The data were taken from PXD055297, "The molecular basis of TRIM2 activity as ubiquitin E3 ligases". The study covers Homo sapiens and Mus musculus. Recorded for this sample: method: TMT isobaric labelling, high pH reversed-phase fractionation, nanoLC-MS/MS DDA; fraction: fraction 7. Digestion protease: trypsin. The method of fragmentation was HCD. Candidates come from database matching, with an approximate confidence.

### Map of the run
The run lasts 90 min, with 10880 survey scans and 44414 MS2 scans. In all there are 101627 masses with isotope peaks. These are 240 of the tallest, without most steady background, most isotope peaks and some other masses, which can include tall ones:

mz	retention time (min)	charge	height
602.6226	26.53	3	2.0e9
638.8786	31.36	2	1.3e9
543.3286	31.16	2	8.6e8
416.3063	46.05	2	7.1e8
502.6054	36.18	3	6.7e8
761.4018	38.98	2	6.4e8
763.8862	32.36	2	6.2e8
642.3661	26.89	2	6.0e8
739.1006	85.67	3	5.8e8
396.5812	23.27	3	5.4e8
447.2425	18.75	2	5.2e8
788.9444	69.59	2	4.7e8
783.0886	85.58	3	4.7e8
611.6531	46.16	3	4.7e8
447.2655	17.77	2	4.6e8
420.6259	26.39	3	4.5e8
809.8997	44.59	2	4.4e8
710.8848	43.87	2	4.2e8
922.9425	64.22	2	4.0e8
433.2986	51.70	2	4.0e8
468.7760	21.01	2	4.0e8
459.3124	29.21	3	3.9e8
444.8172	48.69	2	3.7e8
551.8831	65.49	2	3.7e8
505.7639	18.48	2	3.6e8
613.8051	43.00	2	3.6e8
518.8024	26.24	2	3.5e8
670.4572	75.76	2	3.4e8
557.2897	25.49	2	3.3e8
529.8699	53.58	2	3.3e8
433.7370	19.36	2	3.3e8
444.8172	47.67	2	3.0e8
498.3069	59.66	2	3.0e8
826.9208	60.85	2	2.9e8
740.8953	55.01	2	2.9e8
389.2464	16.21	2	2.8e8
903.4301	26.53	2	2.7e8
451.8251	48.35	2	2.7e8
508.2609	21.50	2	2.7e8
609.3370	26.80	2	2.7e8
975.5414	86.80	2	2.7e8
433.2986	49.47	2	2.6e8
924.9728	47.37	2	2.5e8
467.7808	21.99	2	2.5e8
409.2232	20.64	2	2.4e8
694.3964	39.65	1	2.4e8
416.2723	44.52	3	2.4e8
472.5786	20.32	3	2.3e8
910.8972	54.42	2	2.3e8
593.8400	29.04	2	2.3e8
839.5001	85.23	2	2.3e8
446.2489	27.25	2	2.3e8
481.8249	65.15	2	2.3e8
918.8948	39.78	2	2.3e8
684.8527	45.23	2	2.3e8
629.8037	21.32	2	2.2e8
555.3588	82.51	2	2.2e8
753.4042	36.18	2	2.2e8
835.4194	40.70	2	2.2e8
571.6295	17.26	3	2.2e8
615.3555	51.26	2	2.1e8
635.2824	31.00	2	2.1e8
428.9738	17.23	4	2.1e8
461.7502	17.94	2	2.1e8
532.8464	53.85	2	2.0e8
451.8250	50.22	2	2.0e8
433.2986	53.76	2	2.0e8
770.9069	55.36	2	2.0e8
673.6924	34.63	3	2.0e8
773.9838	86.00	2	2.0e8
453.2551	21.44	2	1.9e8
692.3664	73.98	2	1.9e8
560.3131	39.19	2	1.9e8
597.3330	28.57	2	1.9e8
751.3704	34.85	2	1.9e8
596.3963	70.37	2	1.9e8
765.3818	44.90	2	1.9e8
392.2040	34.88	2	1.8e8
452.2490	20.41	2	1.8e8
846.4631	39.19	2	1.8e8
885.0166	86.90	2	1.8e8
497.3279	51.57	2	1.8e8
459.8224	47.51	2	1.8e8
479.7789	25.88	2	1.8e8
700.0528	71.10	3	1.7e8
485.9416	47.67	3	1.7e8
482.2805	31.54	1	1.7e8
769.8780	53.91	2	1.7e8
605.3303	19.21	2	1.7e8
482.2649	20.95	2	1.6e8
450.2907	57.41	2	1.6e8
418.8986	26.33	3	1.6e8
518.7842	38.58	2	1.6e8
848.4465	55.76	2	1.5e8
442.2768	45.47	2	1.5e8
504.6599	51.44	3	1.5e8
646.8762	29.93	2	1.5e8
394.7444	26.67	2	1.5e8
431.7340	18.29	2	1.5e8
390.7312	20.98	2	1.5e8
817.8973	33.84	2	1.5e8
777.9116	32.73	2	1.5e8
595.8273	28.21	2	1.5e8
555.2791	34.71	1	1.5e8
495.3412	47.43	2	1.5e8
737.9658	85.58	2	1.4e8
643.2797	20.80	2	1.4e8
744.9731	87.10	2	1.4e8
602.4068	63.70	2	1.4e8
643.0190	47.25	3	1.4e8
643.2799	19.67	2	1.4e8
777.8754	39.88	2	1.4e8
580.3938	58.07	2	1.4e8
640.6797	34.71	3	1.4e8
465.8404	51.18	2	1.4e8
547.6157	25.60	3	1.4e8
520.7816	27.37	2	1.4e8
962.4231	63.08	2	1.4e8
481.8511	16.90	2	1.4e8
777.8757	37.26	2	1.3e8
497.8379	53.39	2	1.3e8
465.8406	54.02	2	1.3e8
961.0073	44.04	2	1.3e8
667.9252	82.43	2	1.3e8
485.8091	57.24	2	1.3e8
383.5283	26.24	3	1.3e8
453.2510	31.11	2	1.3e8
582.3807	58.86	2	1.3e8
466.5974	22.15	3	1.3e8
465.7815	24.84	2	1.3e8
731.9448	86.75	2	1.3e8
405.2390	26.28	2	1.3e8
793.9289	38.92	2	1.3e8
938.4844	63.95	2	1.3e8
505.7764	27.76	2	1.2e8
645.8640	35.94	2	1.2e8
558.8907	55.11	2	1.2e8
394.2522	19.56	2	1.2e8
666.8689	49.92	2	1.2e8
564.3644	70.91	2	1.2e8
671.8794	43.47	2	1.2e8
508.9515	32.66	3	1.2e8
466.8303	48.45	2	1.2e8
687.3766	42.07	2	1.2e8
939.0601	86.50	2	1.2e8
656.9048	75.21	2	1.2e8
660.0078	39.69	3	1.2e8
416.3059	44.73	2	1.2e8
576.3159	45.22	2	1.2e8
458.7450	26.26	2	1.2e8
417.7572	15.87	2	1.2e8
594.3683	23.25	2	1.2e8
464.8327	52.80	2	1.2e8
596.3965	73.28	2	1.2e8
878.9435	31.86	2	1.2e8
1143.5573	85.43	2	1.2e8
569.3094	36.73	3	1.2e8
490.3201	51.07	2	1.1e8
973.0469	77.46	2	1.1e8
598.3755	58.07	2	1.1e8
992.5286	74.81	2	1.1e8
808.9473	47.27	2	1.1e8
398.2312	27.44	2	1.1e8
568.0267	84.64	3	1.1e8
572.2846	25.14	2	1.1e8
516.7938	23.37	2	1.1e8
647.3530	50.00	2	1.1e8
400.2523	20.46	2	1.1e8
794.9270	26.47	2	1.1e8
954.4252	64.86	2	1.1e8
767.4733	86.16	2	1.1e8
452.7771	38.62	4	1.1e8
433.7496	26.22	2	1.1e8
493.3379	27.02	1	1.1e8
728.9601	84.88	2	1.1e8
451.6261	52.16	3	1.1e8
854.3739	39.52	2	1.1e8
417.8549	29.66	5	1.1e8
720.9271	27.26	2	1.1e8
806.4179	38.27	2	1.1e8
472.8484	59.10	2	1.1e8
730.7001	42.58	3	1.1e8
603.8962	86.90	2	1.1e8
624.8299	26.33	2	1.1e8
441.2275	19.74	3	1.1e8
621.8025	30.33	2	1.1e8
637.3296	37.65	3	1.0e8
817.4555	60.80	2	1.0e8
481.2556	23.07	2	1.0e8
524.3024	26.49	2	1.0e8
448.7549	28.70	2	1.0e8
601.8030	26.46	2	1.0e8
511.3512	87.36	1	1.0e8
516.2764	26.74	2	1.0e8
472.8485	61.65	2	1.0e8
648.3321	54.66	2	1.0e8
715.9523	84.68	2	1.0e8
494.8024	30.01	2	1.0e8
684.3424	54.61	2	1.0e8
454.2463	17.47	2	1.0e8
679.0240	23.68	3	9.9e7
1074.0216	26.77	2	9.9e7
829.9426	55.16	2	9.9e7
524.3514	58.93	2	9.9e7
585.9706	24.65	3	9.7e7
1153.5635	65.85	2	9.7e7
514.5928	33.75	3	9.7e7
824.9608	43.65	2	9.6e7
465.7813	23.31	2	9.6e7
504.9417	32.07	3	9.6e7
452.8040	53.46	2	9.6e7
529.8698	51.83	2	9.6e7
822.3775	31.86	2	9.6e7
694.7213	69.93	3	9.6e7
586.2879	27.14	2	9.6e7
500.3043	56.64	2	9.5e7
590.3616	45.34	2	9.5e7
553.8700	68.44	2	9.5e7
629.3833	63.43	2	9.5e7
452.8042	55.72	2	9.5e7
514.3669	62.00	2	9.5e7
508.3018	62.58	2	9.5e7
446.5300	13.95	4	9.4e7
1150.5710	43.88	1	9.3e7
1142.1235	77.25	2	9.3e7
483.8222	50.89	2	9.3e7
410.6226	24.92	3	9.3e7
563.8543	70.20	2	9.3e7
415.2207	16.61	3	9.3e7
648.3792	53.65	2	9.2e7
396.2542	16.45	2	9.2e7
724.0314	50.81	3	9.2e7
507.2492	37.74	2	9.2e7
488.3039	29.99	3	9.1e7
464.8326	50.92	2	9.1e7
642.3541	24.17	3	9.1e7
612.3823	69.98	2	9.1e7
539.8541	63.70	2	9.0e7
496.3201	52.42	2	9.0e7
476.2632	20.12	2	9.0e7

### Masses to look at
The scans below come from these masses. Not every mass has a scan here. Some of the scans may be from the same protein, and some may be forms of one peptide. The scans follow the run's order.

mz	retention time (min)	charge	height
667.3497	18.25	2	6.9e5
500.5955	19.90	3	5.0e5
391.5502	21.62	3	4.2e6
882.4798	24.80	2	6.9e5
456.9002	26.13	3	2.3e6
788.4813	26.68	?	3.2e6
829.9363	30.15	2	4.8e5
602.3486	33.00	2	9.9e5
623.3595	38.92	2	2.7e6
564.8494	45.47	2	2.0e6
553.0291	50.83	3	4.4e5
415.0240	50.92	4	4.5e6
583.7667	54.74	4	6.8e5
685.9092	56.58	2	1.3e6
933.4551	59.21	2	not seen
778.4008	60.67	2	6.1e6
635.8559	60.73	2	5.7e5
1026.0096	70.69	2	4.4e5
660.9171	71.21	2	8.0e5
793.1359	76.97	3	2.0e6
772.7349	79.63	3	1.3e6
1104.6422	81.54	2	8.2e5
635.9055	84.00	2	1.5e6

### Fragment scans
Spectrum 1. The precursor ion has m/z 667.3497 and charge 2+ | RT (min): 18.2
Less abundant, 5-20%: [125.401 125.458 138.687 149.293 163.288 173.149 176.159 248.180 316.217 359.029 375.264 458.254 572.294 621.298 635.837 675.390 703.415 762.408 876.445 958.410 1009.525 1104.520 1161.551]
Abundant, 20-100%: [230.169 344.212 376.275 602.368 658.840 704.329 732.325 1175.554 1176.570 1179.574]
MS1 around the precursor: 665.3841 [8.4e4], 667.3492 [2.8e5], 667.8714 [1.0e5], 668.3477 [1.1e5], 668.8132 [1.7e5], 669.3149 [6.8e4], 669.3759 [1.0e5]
Identified fragments: 230.169 (whole tag), 316.217 (a1), 344.212 (b1), 376.275 (y1), 458.254 (b2), 572.294 (b3), 602.368 (y3), 658.840 (parent-17^2), 704.329 (a4), 732.325 (b4), 762.408 (y4), 876.445 (y5), 958.410 (b6)
Shortlist:
* [TMT6plex]-NNNC[Carbamidomethyl]PEK[TMT6plex]	99%

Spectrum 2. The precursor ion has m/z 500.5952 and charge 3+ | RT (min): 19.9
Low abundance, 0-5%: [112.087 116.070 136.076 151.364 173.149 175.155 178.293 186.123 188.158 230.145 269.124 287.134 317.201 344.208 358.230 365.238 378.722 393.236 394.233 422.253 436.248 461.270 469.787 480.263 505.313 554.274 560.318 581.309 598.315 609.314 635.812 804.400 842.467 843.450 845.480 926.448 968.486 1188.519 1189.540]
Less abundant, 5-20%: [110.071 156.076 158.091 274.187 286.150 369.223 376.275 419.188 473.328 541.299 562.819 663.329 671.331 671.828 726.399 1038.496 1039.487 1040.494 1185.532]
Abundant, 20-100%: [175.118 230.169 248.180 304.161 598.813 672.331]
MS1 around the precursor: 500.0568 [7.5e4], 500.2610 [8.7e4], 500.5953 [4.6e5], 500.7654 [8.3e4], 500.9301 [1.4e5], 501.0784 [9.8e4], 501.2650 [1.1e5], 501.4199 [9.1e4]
Identified fragments: 112.087 (immonium R-17), 136.076 (immonium Y), 158.091 (y1-17), 175.118 (y1), 230.169 (whole tag), 286.150 (y2-18), 287.134 (y2-17), 304.161 (y2), 365.238 (a1), 393.236 (b1), 419.188 (y3), 480.263 (b2), 541.299 (b5^2), 554.274 (y7^2), 581.309 (a3), 598.813 (b6^2), 609.314 (b3), 663.329 (b7^2)
Shortlist:
* [TMT6plex]-YSEK[TMT6plex]DDER	98%

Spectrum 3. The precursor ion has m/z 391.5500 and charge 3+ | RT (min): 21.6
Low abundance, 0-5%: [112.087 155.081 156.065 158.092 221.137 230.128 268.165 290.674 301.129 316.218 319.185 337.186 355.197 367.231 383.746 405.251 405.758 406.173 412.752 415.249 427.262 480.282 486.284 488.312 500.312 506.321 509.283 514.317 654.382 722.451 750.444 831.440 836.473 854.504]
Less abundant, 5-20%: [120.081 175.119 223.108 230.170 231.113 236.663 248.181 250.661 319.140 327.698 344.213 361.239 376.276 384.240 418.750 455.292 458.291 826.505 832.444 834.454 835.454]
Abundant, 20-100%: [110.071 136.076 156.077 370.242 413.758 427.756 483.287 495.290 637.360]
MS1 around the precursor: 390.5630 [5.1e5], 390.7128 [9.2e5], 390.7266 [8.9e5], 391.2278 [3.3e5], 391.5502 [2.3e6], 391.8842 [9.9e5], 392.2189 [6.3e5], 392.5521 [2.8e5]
Identified fragments: 110.071 (immonium H), 112.087 (immonium R-17), 136.076 (immonium Y), 155.081 (int PG), 156.077 (y1), 230.170 (whole tag), 250.661 (b2^2), 268.165 (int PGL), 290.674 (b3-17^2), 301.129 (y2-18), 316.218 (a1), 319.140 (y2), 319.185 (b4-17^2), 327.698 (b4^2), 344.213 (b1), 355.197 (int PGLS), 384.240 (b5^2), 406.173 (y3), 418.750 (b6-18^2), 427.756 (b6^2), 483.287 (b2-17), 500.312 (b2), 509.283 (b7^2), 637.360 (b4-17), 654.382 (b4), 750.444 (b5-17), 826.505 (a6), 854.504 (b6)
Shortlist:
* [TMT6plex]-NRPGLSYH	98%

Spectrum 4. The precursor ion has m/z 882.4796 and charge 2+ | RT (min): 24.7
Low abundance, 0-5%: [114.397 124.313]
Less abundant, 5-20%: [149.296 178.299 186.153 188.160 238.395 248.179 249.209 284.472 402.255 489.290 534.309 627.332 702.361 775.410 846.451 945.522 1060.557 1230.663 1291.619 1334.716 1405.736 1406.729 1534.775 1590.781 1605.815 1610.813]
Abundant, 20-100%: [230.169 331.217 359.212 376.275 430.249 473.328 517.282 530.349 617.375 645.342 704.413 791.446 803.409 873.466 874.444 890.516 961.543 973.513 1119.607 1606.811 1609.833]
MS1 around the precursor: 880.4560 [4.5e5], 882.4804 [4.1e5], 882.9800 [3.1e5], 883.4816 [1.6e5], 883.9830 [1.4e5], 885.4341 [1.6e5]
Identified fragments: 230.169 (whole tag), 331.217 (a1), 359.212 (b1), 376.275 (y1), 402.255 (a2), 430.249 (b2), 473.328 (y2), 489.290 (a3), 517.282 (b3), 530.349 (y3), 617.375 (y4), 627.332 (b4-18), 645.342 (b4), 702.361 (b5), 704.413 (y5), 775.410 (a6), 791.446 (y6), 803.409 (b6), 846.451 (a7), 873.466 (parent-18^2), 874.444 (b7), 890.516 (y7), 945.522 (a8), 961.543 (y8), 973.513 (b8), 1291.619 (b12), 1334.716 (y12), 1405.736 (y13), 1406.729 (y13 M+1)
Shortlist:
* [TMT6plex]-EASQGTAVSSSGPK[TMT6plex]	99%

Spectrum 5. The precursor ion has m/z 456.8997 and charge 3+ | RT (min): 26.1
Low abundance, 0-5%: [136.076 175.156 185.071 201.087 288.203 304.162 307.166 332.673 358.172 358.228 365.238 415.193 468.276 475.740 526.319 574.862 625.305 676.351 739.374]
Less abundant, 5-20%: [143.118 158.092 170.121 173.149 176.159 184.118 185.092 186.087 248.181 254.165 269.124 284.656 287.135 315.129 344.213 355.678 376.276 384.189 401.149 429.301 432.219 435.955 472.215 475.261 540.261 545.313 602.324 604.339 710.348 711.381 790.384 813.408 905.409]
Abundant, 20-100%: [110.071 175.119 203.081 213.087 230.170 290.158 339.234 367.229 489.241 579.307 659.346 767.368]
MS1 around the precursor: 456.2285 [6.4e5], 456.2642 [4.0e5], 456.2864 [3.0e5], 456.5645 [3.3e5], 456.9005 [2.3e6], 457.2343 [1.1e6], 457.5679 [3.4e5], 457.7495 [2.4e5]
Identified fragments: 110.071 (immonium H), 158.092 (y1-17), 175.119 (y1), 184.118 (b1^2), 185.092 (int PD-28), 186.087 (int GGA), 201.087 (int AE), 213.087 (int PD), 230.170 (whole tag), 287.135 (y2-17), 290.158 (b3^2), 304.162 (y2), 315.129 (int GGAE), 339.234 (a1), 355.678 (b4^2), 358.172 (y3-17), 367.229 (b1), 384.189 (b5^2), 401.149 (int PDMG), 415.193 (y4-17), 432.219 (y4), 472.215 (y5-17), 489.241 (y5), 579.307 (b3), 602.324 (y6), 659.346 (y7), 710.348 (b4), 739.374 (a5), 767.368 (b5), 790.384 (y8), 905.409 (y9)
Shortlist:
* [TMT6plex]-HPDMGIGGAER	99%

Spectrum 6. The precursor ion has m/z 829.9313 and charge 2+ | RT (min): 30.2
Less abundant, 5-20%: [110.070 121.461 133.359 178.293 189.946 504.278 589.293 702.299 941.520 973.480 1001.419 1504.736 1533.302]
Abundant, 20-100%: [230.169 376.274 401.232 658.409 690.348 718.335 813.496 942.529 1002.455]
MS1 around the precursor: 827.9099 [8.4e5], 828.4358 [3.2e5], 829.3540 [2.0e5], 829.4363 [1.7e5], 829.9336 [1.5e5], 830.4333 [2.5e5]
Identified fragments: 230.169 (whole tag), 376.274 (y1), 401.232 (b2), 504.278 (a3), 589.293 (b4), 658.409 (y4), 718.335 (b5), 941.520 (y7)
Shortlist:
* [TMT6plex]-GNMGEPGEPGQK[TMT6plex]	90%

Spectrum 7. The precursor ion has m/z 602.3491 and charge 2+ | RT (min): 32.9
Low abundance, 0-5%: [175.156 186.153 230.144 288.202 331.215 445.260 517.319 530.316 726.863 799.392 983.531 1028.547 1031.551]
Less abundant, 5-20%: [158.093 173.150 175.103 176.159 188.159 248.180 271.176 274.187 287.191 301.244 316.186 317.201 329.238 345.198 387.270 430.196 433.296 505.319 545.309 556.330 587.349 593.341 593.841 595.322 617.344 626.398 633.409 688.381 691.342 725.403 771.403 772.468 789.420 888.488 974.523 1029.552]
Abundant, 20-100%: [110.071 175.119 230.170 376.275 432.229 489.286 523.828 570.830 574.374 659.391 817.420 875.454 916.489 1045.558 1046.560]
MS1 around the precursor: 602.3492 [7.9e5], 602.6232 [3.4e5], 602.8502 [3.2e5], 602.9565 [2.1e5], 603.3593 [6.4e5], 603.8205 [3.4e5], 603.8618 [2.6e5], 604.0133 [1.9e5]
Identified fragments: 158.093 (y1-17), 175.119 (y1), 230.170 (whole tag), 271.176 (y2-17), 288.202 (y2), 301.244 (a1), 329.238 (b1), 387.270 (y3), 530.316 (b3), 587.349 (y5), 593.341 (parent-18^2), 593.841 (parent-18^2 M+1), 617.344 (b4), 688.381 (b5), 771.403 (y7-17), 817.420 (b6), 875.454 (y8), 916.489 (b7)
Shortlist:
* [TMT6plex]-VSNSAEVIR	99%

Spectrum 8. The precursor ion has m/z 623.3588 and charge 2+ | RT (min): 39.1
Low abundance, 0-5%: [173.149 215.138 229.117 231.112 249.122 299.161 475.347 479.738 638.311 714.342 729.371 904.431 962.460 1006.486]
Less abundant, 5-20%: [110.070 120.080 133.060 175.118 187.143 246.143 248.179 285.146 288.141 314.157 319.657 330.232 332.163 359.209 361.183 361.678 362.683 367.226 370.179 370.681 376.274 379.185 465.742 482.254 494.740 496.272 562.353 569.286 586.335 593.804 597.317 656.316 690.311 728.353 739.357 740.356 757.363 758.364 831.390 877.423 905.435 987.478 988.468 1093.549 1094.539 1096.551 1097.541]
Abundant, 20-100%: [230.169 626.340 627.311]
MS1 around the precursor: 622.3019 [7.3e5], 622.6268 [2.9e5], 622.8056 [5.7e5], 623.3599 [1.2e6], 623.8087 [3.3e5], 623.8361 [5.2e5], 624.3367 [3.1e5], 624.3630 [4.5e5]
Identified fragments: none made
Shortlist: none found

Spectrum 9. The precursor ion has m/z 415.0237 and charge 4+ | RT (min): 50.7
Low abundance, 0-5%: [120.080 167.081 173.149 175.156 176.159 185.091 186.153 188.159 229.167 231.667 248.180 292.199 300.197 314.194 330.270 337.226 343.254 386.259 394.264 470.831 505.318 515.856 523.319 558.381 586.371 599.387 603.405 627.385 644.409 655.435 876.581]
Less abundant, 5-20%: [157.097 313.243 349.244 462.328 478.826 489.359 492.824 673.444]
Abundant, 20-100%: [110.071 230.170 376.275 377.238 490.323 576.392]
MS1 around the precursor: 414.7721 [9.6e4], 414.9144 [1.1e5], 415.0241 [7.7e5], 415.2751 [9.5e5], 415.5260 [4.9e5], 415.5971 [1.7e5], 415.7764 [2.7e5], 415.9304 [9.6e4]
Identified fragments: 110.071 (immonium H), 120.080 (immonium F), 157.097 (int PS-28), 167.081 (int PS-18), 185.091 (int PS), 230.170 (whole tag), 314.194 (b3^2), 337.226 (y4^2), 349.244 (a1), 376.275 (y1), 377.238 (b1), 462.328 (a2), 489.359 (y2), 490.323 (b2), 492.824 (b4^2), 515.856 (y5^2), 558.381 (y3-18), 576.392 (y3), 599.387 (a3), 627.385 (b3), 655.435 (y4-18), 673.444 (y4)
Shortlist:
* [TMT6plex]-FIHK[TMT6plex]PSLK[TMT6plex]	99%

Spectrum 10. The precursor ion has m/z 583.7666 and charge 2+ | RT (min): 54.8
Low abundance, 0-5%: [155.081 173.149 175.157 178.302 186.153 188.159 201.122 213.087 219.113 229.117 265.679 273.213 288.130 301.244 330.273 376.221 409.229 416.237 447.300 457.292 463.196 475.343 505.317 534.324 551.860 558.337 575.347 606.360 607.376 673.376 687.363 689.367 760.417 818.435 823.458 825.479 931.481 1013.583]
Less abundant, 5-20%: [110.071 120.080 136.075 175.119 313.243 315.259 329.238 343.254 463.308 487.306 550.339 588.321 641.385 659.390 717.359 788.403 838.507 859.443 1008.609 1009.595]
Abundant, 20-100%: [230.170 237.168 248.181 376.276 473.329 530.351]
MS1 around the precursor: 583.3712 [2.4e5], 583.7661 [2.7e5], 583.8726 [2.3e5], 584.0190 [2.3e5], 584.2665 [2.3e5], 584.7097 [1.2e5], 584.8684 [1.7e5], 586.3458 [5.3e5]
Identified fragments: none made
Shortlist: no peptide assigned

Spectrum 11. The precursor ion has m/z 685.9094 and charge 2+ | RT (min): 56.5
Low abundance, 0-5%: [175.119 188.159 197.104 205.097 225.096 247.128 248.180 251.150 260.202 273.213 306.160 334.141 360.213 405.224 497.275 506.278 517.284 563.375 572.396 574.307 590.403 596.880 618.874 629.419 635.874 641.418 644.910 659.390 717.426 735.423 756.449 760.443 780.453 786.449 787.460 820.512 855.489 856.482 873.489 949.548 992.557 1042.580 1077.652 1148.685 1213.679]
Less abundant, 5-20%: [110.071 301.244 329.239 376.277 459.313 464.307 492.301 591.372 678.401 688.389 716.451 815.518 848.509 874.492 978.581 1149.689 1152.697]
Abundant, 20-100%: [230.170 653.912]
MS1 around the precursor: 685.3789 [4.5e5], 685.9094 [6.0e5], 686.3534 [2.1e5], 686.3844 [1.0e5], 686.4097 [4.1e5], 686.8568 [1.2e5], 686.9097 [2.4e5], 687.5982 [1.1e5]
Identified fragments: 230.170 (whole tag), 301.244 (a1), 329.239 (b1), 376.277 (y1), 459.313 (y2-64), 464.307 (a2), 492.301 (b2), 563.375 (a3), 572.396 (y3-64), 591.372 (b3), 629.419 (y4-64), 653.912 (parent-64^2), 678.401 (b4), 716.451 (y5-64), 735.423 (b5), 780.453 (y5), 815.518 (y6-64), 820.512 (a6), 848.509 (b6), 978.581 (y7-64), 1042.580 (y7)
Shortlist:
* [TMT6plex]-VYVSGLM[Oxidation]K[TMT6plex]	99%

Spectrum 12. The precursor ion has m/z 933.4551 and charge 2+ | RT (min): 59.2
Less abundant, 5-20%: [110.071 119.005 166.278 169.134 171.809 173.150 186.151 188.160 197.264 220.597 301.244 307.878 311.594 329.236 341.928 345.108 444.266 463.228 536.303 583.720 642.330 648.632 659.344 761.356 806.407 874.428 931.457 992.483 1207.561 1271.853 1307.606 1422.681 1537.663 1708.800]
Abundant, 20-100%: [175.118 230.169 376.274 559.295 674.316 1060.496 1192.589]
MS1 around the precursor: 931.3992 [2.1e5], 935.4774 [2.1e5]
Identified fragments: 175.118 (y1), 230.169 (whole tag), 301.244 (a1), 329.236 (b1), 444.266 (b2), 463.228 (y4), 559.295 (b3), 642.330 (y6-17), 659.344 (y6), 674.316 (b4), 761.356 (b5), 806.407 (y7), 874.428 (b6), 931.457 (b7), 992.483 (y9), 1060.496 (b8), 1192.589 (y11), 1207.561 (b9), 1307.606 (y12), 1537.663 (y14)
Shortlist:
* [TMT6plex]-VDDDSLGEFPVSNSR	99%

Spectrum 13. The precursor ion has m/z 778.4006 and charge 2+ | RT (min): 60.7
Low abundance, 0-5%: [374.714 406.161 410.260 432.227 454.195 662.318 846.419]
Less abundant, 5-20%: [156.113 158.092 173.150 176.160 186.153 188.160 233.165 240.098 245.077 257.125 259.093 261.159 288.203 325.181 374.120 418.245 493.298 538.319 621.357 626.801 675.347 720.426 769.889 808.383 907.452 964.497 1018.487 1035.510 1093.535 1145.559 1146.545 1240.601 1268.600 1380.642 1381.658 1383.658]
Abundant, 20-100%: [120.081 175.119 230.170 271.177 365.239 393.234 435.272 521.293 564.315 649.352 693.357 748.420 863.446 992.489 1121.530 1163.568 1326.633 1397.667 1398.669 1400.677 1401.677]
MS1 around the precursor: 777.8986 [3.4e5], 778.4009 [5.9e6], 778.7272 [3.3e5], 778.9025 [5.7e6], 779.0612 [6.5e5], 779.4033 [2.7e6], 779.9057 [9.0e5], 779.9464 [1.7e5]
Identified fragments: 120.081 (immonium F), 158.092 (y1-17), 175.119 (y1), 230.170 (whole tag), 233.165 (int FL-28), 245.077 (int DE), 257.125 (int QQ), 259.093 (int EE), 261.159 (int FL), 271.177 (y2-17), 288.203 (y2), 365.239 (a1), 374.120 (int DEE), 393.234 (b1), 406.161 (int EEF), 418.245 (y3-17), 435.272 (y3), 493.298 (a2), 521.293 (b2), 564.315 (y4), 621.357 (a3), 649.352 (b3), 675.347 (y5-18), 693.357 (y5), 720.426 (a4), 748.420 (b4), 769.889 (parent-17^2), 808.383 (y6), 846.419 (b5-17), 863.446 (b5), 907.452 (y7), 964.497 (a6), 992.489 (b6), 1018.487 (y8-17), 1035.510 (y8), 1093.535 (a7), 1121.530 (b7), 1145.559 (y9-18), 1146.545 (y9-17), 1163.568 (y9), 1240.601 (a8), 1268.600 (b8)
Shortlist:
* [TMT6plex]-YQQVDEEFLR	99%

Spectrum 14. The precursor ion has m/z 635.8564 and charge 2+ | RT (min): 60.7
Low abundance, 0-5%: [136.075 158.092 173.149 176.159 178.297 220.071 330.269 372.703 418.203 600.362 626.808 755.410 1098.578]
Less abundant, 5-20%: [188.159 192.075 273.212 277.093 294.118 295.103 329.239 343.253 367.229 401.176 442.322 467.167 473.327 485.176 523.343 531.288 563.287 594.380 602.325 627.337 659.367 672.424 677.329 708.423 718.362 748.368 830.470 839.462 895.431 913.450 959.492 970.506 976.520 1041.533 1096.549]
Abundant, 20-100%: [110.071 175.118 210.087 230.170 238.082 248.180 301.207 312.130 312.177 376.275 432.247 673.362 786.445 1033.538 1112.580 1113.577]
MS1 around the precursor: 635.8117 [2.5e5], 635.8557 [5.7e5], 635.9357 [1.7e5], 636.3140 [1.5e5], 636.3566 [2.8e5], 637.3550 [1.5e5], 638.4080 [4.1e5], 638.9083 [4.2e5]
Identified fragments: 230.170 (whole tag), 273.212 (a1), 301.207 (b1), 376.275 (y1), 432.247 (b2), 523.343 (y2), 563.287 (b3), 594.380 (y3), 627.337 (parent-17^2), 677.329 (b4), 708.423 (y4), 748.368 (b5), 839.462 (y5), 895.431 (b6), 970.506 (y6)
Shortlist:
* [TMT6plex]-AMMNAFK[TMT6plex]	99%

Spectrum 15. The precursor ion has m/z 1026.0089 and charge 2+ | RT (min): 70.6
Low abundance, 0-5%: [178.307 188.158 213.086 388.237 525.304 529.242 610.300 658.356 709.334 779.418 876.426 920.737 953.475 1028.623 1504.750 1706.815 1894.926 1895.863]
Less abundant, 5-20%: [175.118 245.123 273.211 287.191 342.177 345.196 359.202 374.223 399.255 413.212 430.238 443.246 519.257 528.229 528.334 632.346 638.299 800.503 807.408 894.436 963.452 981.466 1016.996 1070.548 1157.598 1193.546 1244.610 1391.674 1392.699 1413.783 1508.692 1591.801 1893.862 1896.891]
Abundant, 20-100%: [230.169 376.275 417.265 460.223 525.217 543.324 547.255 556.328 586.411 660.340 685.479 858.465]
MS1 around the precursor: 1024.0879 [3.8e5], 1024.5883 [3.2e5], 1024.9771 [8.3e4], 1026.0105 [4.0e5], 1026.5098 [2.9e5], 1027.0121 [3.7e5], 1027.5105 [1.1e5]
Identified fragments: 175.118 (y1), 213.086 (int PD), 230.169 (whole tag), 245.123 (y2-17), 342.177 (y3-17), 345.196 (b1), 359.202 (y3), 413.212 (y4-17), 430.238 (y4), 460.223 (b2), 519.257 (a3), 528.229 (int PDVTD), 529.242 (b3-18), 543.324 (y5), 547.255 (b3), 632.346 (a4), 658.356 (y6), 660.340 (b4), 807.408 (b5), 858.465 (y8), 876.426 (b6-18), 894.436 (b6), 953.475 (a7), 963.452 (b7-18), 981.466 (b7), 1016.996 (parent-18^2), 1070.548 (y10), 1193.546 (b9), 1244.610 (y12), 1391.674 (y13), 1504.750 (y14), 1508.692 (b12), 1591.801 (y15), 1706.815 (y16)
Shortlist:
* [TMT6plex]-DDSIFSSPDVTDIAPSR	99%

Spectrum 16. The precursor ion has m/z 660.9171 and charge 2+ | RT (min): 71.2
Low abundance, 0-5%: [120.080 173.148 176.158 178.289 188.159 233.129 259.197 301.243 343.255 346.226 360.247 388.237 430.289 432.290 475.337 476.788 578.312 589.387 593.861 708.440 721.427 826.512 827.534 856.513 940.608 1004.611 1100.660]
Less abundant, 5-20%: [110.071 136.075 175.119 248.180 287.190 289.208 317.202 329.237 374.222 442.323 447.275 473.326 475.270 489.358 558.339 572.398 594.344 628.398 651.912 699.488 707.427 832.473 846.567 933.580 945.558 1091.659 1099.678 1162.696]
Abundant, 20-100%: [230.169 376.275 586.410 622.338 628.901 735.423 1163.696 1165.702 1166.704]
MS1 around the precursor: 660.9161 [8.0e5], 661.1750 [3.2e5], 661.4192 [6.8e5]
Identified fragments: 120.080 (immonium F), 230.169 (whole tag), 259.197 (a1), 287.190 (b1), 346.226 (a2), 374.222 (b2), 376.275 (y1), 447.275 (a3), 475.270 (b3), 489.358 (y2), 586.410 (y3), 594.344 (a4), 622.338 (b4), 651.912 (parent-18^2), 699.488 (y4), 707.427 (a5), 735.423 (b5), 832.473 (b6), 846.567 (y5), 945.558 (b7)
Shortlist:
* [TMT6plex]-GSTFLPLK[TMT6plex]	75%
* [TMT6plex]-STGFIPIK[TMT6plex]	20%
The fragments do not clearly separate these candidates.

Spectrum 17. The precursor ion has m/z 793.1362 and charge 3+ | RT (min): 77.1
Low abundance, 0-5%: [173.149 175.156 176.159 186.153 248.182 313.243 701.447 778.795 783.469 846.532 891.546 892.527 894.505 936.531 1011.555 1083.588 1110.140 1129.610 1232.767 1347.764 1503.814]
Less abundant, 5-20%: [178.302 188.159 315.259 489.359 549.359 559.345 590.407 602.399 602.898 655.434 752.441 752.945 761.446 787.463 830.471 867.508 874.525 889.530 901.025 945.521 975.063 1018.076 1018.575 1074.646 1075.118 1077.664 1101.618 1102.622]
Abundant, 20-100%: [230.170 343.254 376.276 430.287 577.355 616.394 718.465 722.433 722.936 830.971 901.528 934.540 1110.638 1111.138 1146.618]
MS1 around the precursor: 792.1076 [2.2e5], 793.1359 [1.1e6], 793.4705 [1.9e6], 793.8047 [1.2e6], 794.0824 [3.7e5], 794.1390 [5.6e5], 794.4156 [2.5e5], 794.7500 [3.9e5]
Identified fragments: 230.170 (whole tag), 315.259 (a1), 343.254 (b1), 376.276 (y1), 430.287 (b2), 489.359 (y2), 549.359 (a3), 559.345 (b3-18), 577.355 (b3), 590.407 (y3), 616.394 (b7^2), 655.434 (int PSIK[TMT6plex]), 718.465 (y4), 722.433 (b9^2), 722.936 (b9^2 M+1), 752.441 (y9^2), 752.945 (y9^2 M+1), 761.446 (b5), 787.463 (parent-17^3), 830.471 (b11^2), 830.971 (b11^2 M+1), 846.532 (a6), 867.508 (int PSIK[TMT6plex]PD), 874.525 (b6), 894.505 (b12^2), 901.025 (y12^2), 901.528 (y12^2 M+1), 934.540 (y6), 1018.076 (y14^2), 1146.618 (y8)
Shortlist:
* [TMT6plex]-LSFPSIK[TMT6plex]PDTDQTLK[TMT6plex]	99%

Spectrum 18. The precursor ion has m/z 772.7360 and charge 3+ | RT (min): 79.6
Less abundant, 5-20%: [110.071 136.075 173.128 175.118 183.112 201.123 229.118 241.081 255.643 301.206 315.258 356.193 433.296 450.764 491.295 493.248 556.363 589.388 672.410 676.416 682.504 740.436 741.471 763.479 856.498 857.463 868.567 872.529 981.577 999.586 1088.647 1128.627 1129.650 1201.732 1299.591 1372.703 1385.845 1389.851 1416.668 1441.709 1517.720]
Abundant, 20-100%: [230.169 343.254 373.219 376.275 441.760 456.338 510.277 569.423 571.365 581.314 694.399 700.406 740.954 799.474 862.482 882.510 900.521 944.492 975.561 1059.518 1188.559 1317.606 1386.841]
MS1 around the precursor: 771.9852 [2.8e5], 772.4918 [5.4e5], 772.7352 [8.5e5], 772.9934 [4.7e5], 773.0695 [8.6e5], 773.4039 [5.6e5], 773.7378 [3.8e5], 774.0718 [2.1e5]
Identified fragments: 110.071 (immonium H), 136.075 (immonium Y), 173.128 (int VT-28), 175.118 (y1), 183.112 (int VT-18), 201.123 (int VT), 229.118 (int LD), 230.169 (whole tag), 255.643 (y4^2), 315.258 (a1), 343.254 (b1), 356.193 (y3-17), 373.219 (y3), 456.338 (b2), 493.248 (y4-17), 510.277 (y4), 571.365 (b3), 581.314 (y5), 672.410 (a4), 694.399 (y6), 700.406 (b4), 799.474 (b5), 857.463 (y7), 872.529 (a6), 882.510 (b6-18), 900.521 (b6), 944.492 (y8), 981.577 (b7-18), 999.586 (b7), 1059.518 (y9), 1128.627 (b8), 1188.559 (y10), 1299.591 (y11-18), 1317.606 (y11), 1372.703 (b10), 1416.668 (y12), 1517.720 (y13)
Shortlist:
* [TMT6plex]-ILDEVTVEEDSYLAHPTR	99%
Further peaks fit a co-eluting peptide: [TMT6plex]-ILIIGESGVGK[TMT6plex]/2 at m/z 772.49, with 376.275 (y1), 433.296 (y2), 569.423 (b3), 589.388 (y4), 676.416 (y5), 682.504 (b4), 862.482 (y7), 868.567 (b6), 975.561 (y8), 1088.647 (y9), 1201.732 (y10)

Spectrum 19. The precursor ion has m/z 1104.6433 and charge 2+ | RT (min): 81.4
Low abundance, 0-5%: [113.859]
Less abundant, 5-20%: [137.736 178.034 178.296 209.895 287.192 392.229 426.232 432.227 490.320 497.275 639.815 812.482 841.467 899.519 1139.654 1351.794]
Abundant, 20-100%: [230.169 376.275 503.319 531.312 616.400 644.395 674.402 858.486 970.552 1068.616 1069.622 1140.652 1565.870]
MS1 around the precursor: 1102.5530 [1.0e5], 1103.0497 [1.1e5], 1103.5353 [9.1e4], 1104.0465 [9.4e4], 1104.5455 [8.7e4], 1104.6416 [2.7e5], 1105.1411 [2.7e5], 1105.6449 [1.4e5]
Identified fragments: 230.169 (whole tag), 287.192 (b1), 376.275 (y1), 426.232 (int PASAV), 490.320 (y2), 503.319 (a3), 531.312 (b3), 616.400 (a4), 644.395 (b4), 674.402 (y4), 812.482 (b6), 841.467 (y6-17), 858.486 (y6), 899.519 (b7), 970.552 (b8), 1068.616 (y8), 1069.622 (b9), 1139.654 (y9), 1140.652 (b10)
Shortlist:
* [TMT6plex]-GPFLPASAVAPIPSPSNK[TMT6plex]	99%

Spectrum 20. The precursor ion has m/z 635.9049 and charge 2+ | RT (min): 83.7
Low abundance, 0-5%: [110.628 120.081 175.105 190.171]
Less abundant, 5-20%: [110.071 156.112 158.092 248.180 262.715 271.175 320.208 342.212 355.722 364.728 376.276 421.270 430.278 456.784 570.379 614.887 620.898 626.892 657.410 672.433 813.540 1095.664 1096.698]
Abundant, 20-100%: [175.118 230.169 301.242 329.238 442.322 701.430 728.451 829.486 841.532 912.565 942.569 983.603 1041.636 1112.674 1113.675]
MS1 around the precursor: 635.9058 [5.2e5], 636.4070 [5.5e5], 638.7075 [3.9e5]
Identified fragments: 158.092 (y1-17), 175.118 (y1), 230.169 (whole tag), 271.175 (y2-17), 301.242 (a1), 329.238 (b1), 342.212 (y3-17), 430.278 (y4), 442.322 (b2), 570.379 (b3), 626.892 (parent-18^2), 657.410 (b4), 701.430 (y7), 728.451 (b5), 813.540 (a6), 829.486 (y8), 841.532 (b6), 912.565 (b7), 942.569 (y9), 983.603 (b8), 1096.698 (b9)
Shortlist:
* [TMT6plex]-VLQSALAAIR	99%

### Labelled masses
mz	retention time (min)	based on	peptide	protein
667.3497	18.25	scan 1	[TMT6plex]-NNNC[Carbamidomethyl]PEK[TMT6plex]	Col6a2
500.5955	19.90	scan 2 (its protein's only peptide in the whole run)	[TMT6plex]-YSEK[TMT6plex]DDER	Cant1 (rests on one peptide)
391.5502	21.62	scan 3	[TMT6plex]-NRPGLSYH	Dpf2 (or a close relative)
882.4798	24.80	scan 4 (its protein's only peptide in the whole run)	[TMT6plex]-EASQGTAVSSSGPK[TMT6plex]	Rsrp1 (rests on one peptide)
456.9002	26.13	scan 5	[TMT6plex]-HPDMGIGGAER	Alg2
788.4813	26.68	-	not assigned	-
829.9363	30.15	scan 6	[TMT6plex]-GNMGEPGEPGQK[TMT6plex]	Col6a2
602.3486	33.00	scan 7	[TMT6plex]-VSNSAEVIR	Xrcc4
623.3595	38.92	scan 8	not assigned	-
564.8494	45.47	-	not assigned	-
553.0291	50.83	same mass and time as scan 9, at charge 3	[TMT6plex]-FIHK[TMT6plex]PSLK[TMT6plex]	Alg2
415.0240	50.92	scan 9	[TMT6plex]-FIHK[TMT6plex]PSLK[TMT6plex]	Alg2
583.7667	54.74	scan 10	not assigned	-
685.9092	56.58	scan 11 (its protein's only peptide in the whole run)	[TMT6plex]-VYVSGLM[Oxidation]K[TMT6plex]	Apmap (rests on one peptide)
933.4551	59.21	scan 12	[TMT6plex]-VDDDSLGEFPVSNSR	Dpf2
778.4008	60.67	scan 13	[TMT6plex]-YQQVDEEFLR	Pdgfrb
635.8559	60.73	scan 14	[TMT6plex]-AMMNAFK[TMT6plex]	Gtf2b
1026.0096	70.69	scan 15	[TMT6plex]-DDSIFSSPDVTDIAPSR	Xrcc4
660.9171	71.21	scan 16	[TMT6plex]-GSTFLPLK[TMT6plex] (uncertain)	Pdgfrb, if the peptide is right
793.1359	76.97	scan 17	[TMT6plex]-LSFPSIK[TMT6plex]PDTDQTLK[TMT6plex]	Dpf2
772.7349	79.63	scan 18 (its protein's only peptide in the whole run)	[TMT6plex]-ILDEVTVEEDSYLAHPTR	Plekho1 (rests on one peptide)
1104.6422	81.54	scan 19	[TMT6plex]-GPFLPASAVAPIPSPSNK[TMT6plex]	Tbrg4
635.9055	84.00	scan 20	[TMT6plex]-VLQSALAAIR	Ilf2

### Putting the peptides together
- Scans 1 and 6: 2 peptides of Collagen alpha-2(VI) chain (Col6a2, Q02788). These scans cover residues 49-55 and 286-297 of its 1034 residues.
- Scans 3, 12 and 17: 3 peptides of Zinc finger protein ubi-d4 (Dpf2, Q61103). These scans cover residues 93-107, 138-152 and 220-227 of its 391 residues. 1 of the peptides could also come from a close relative.
- Scans 5 and 9: 2 peptides of Alpha-1,3/1,6-mannosyltransferase ALG2 (Alg2, Q9DBE8). These scans cover residues 21-31 and 376-383 of its 415 residues.
- Scans 7 and 15: 2 peptides of DNA repair protein XRCC4 (Xrcc4, Q924T3). These scans cover residues 116-124 and 248-264 of its 326 residues.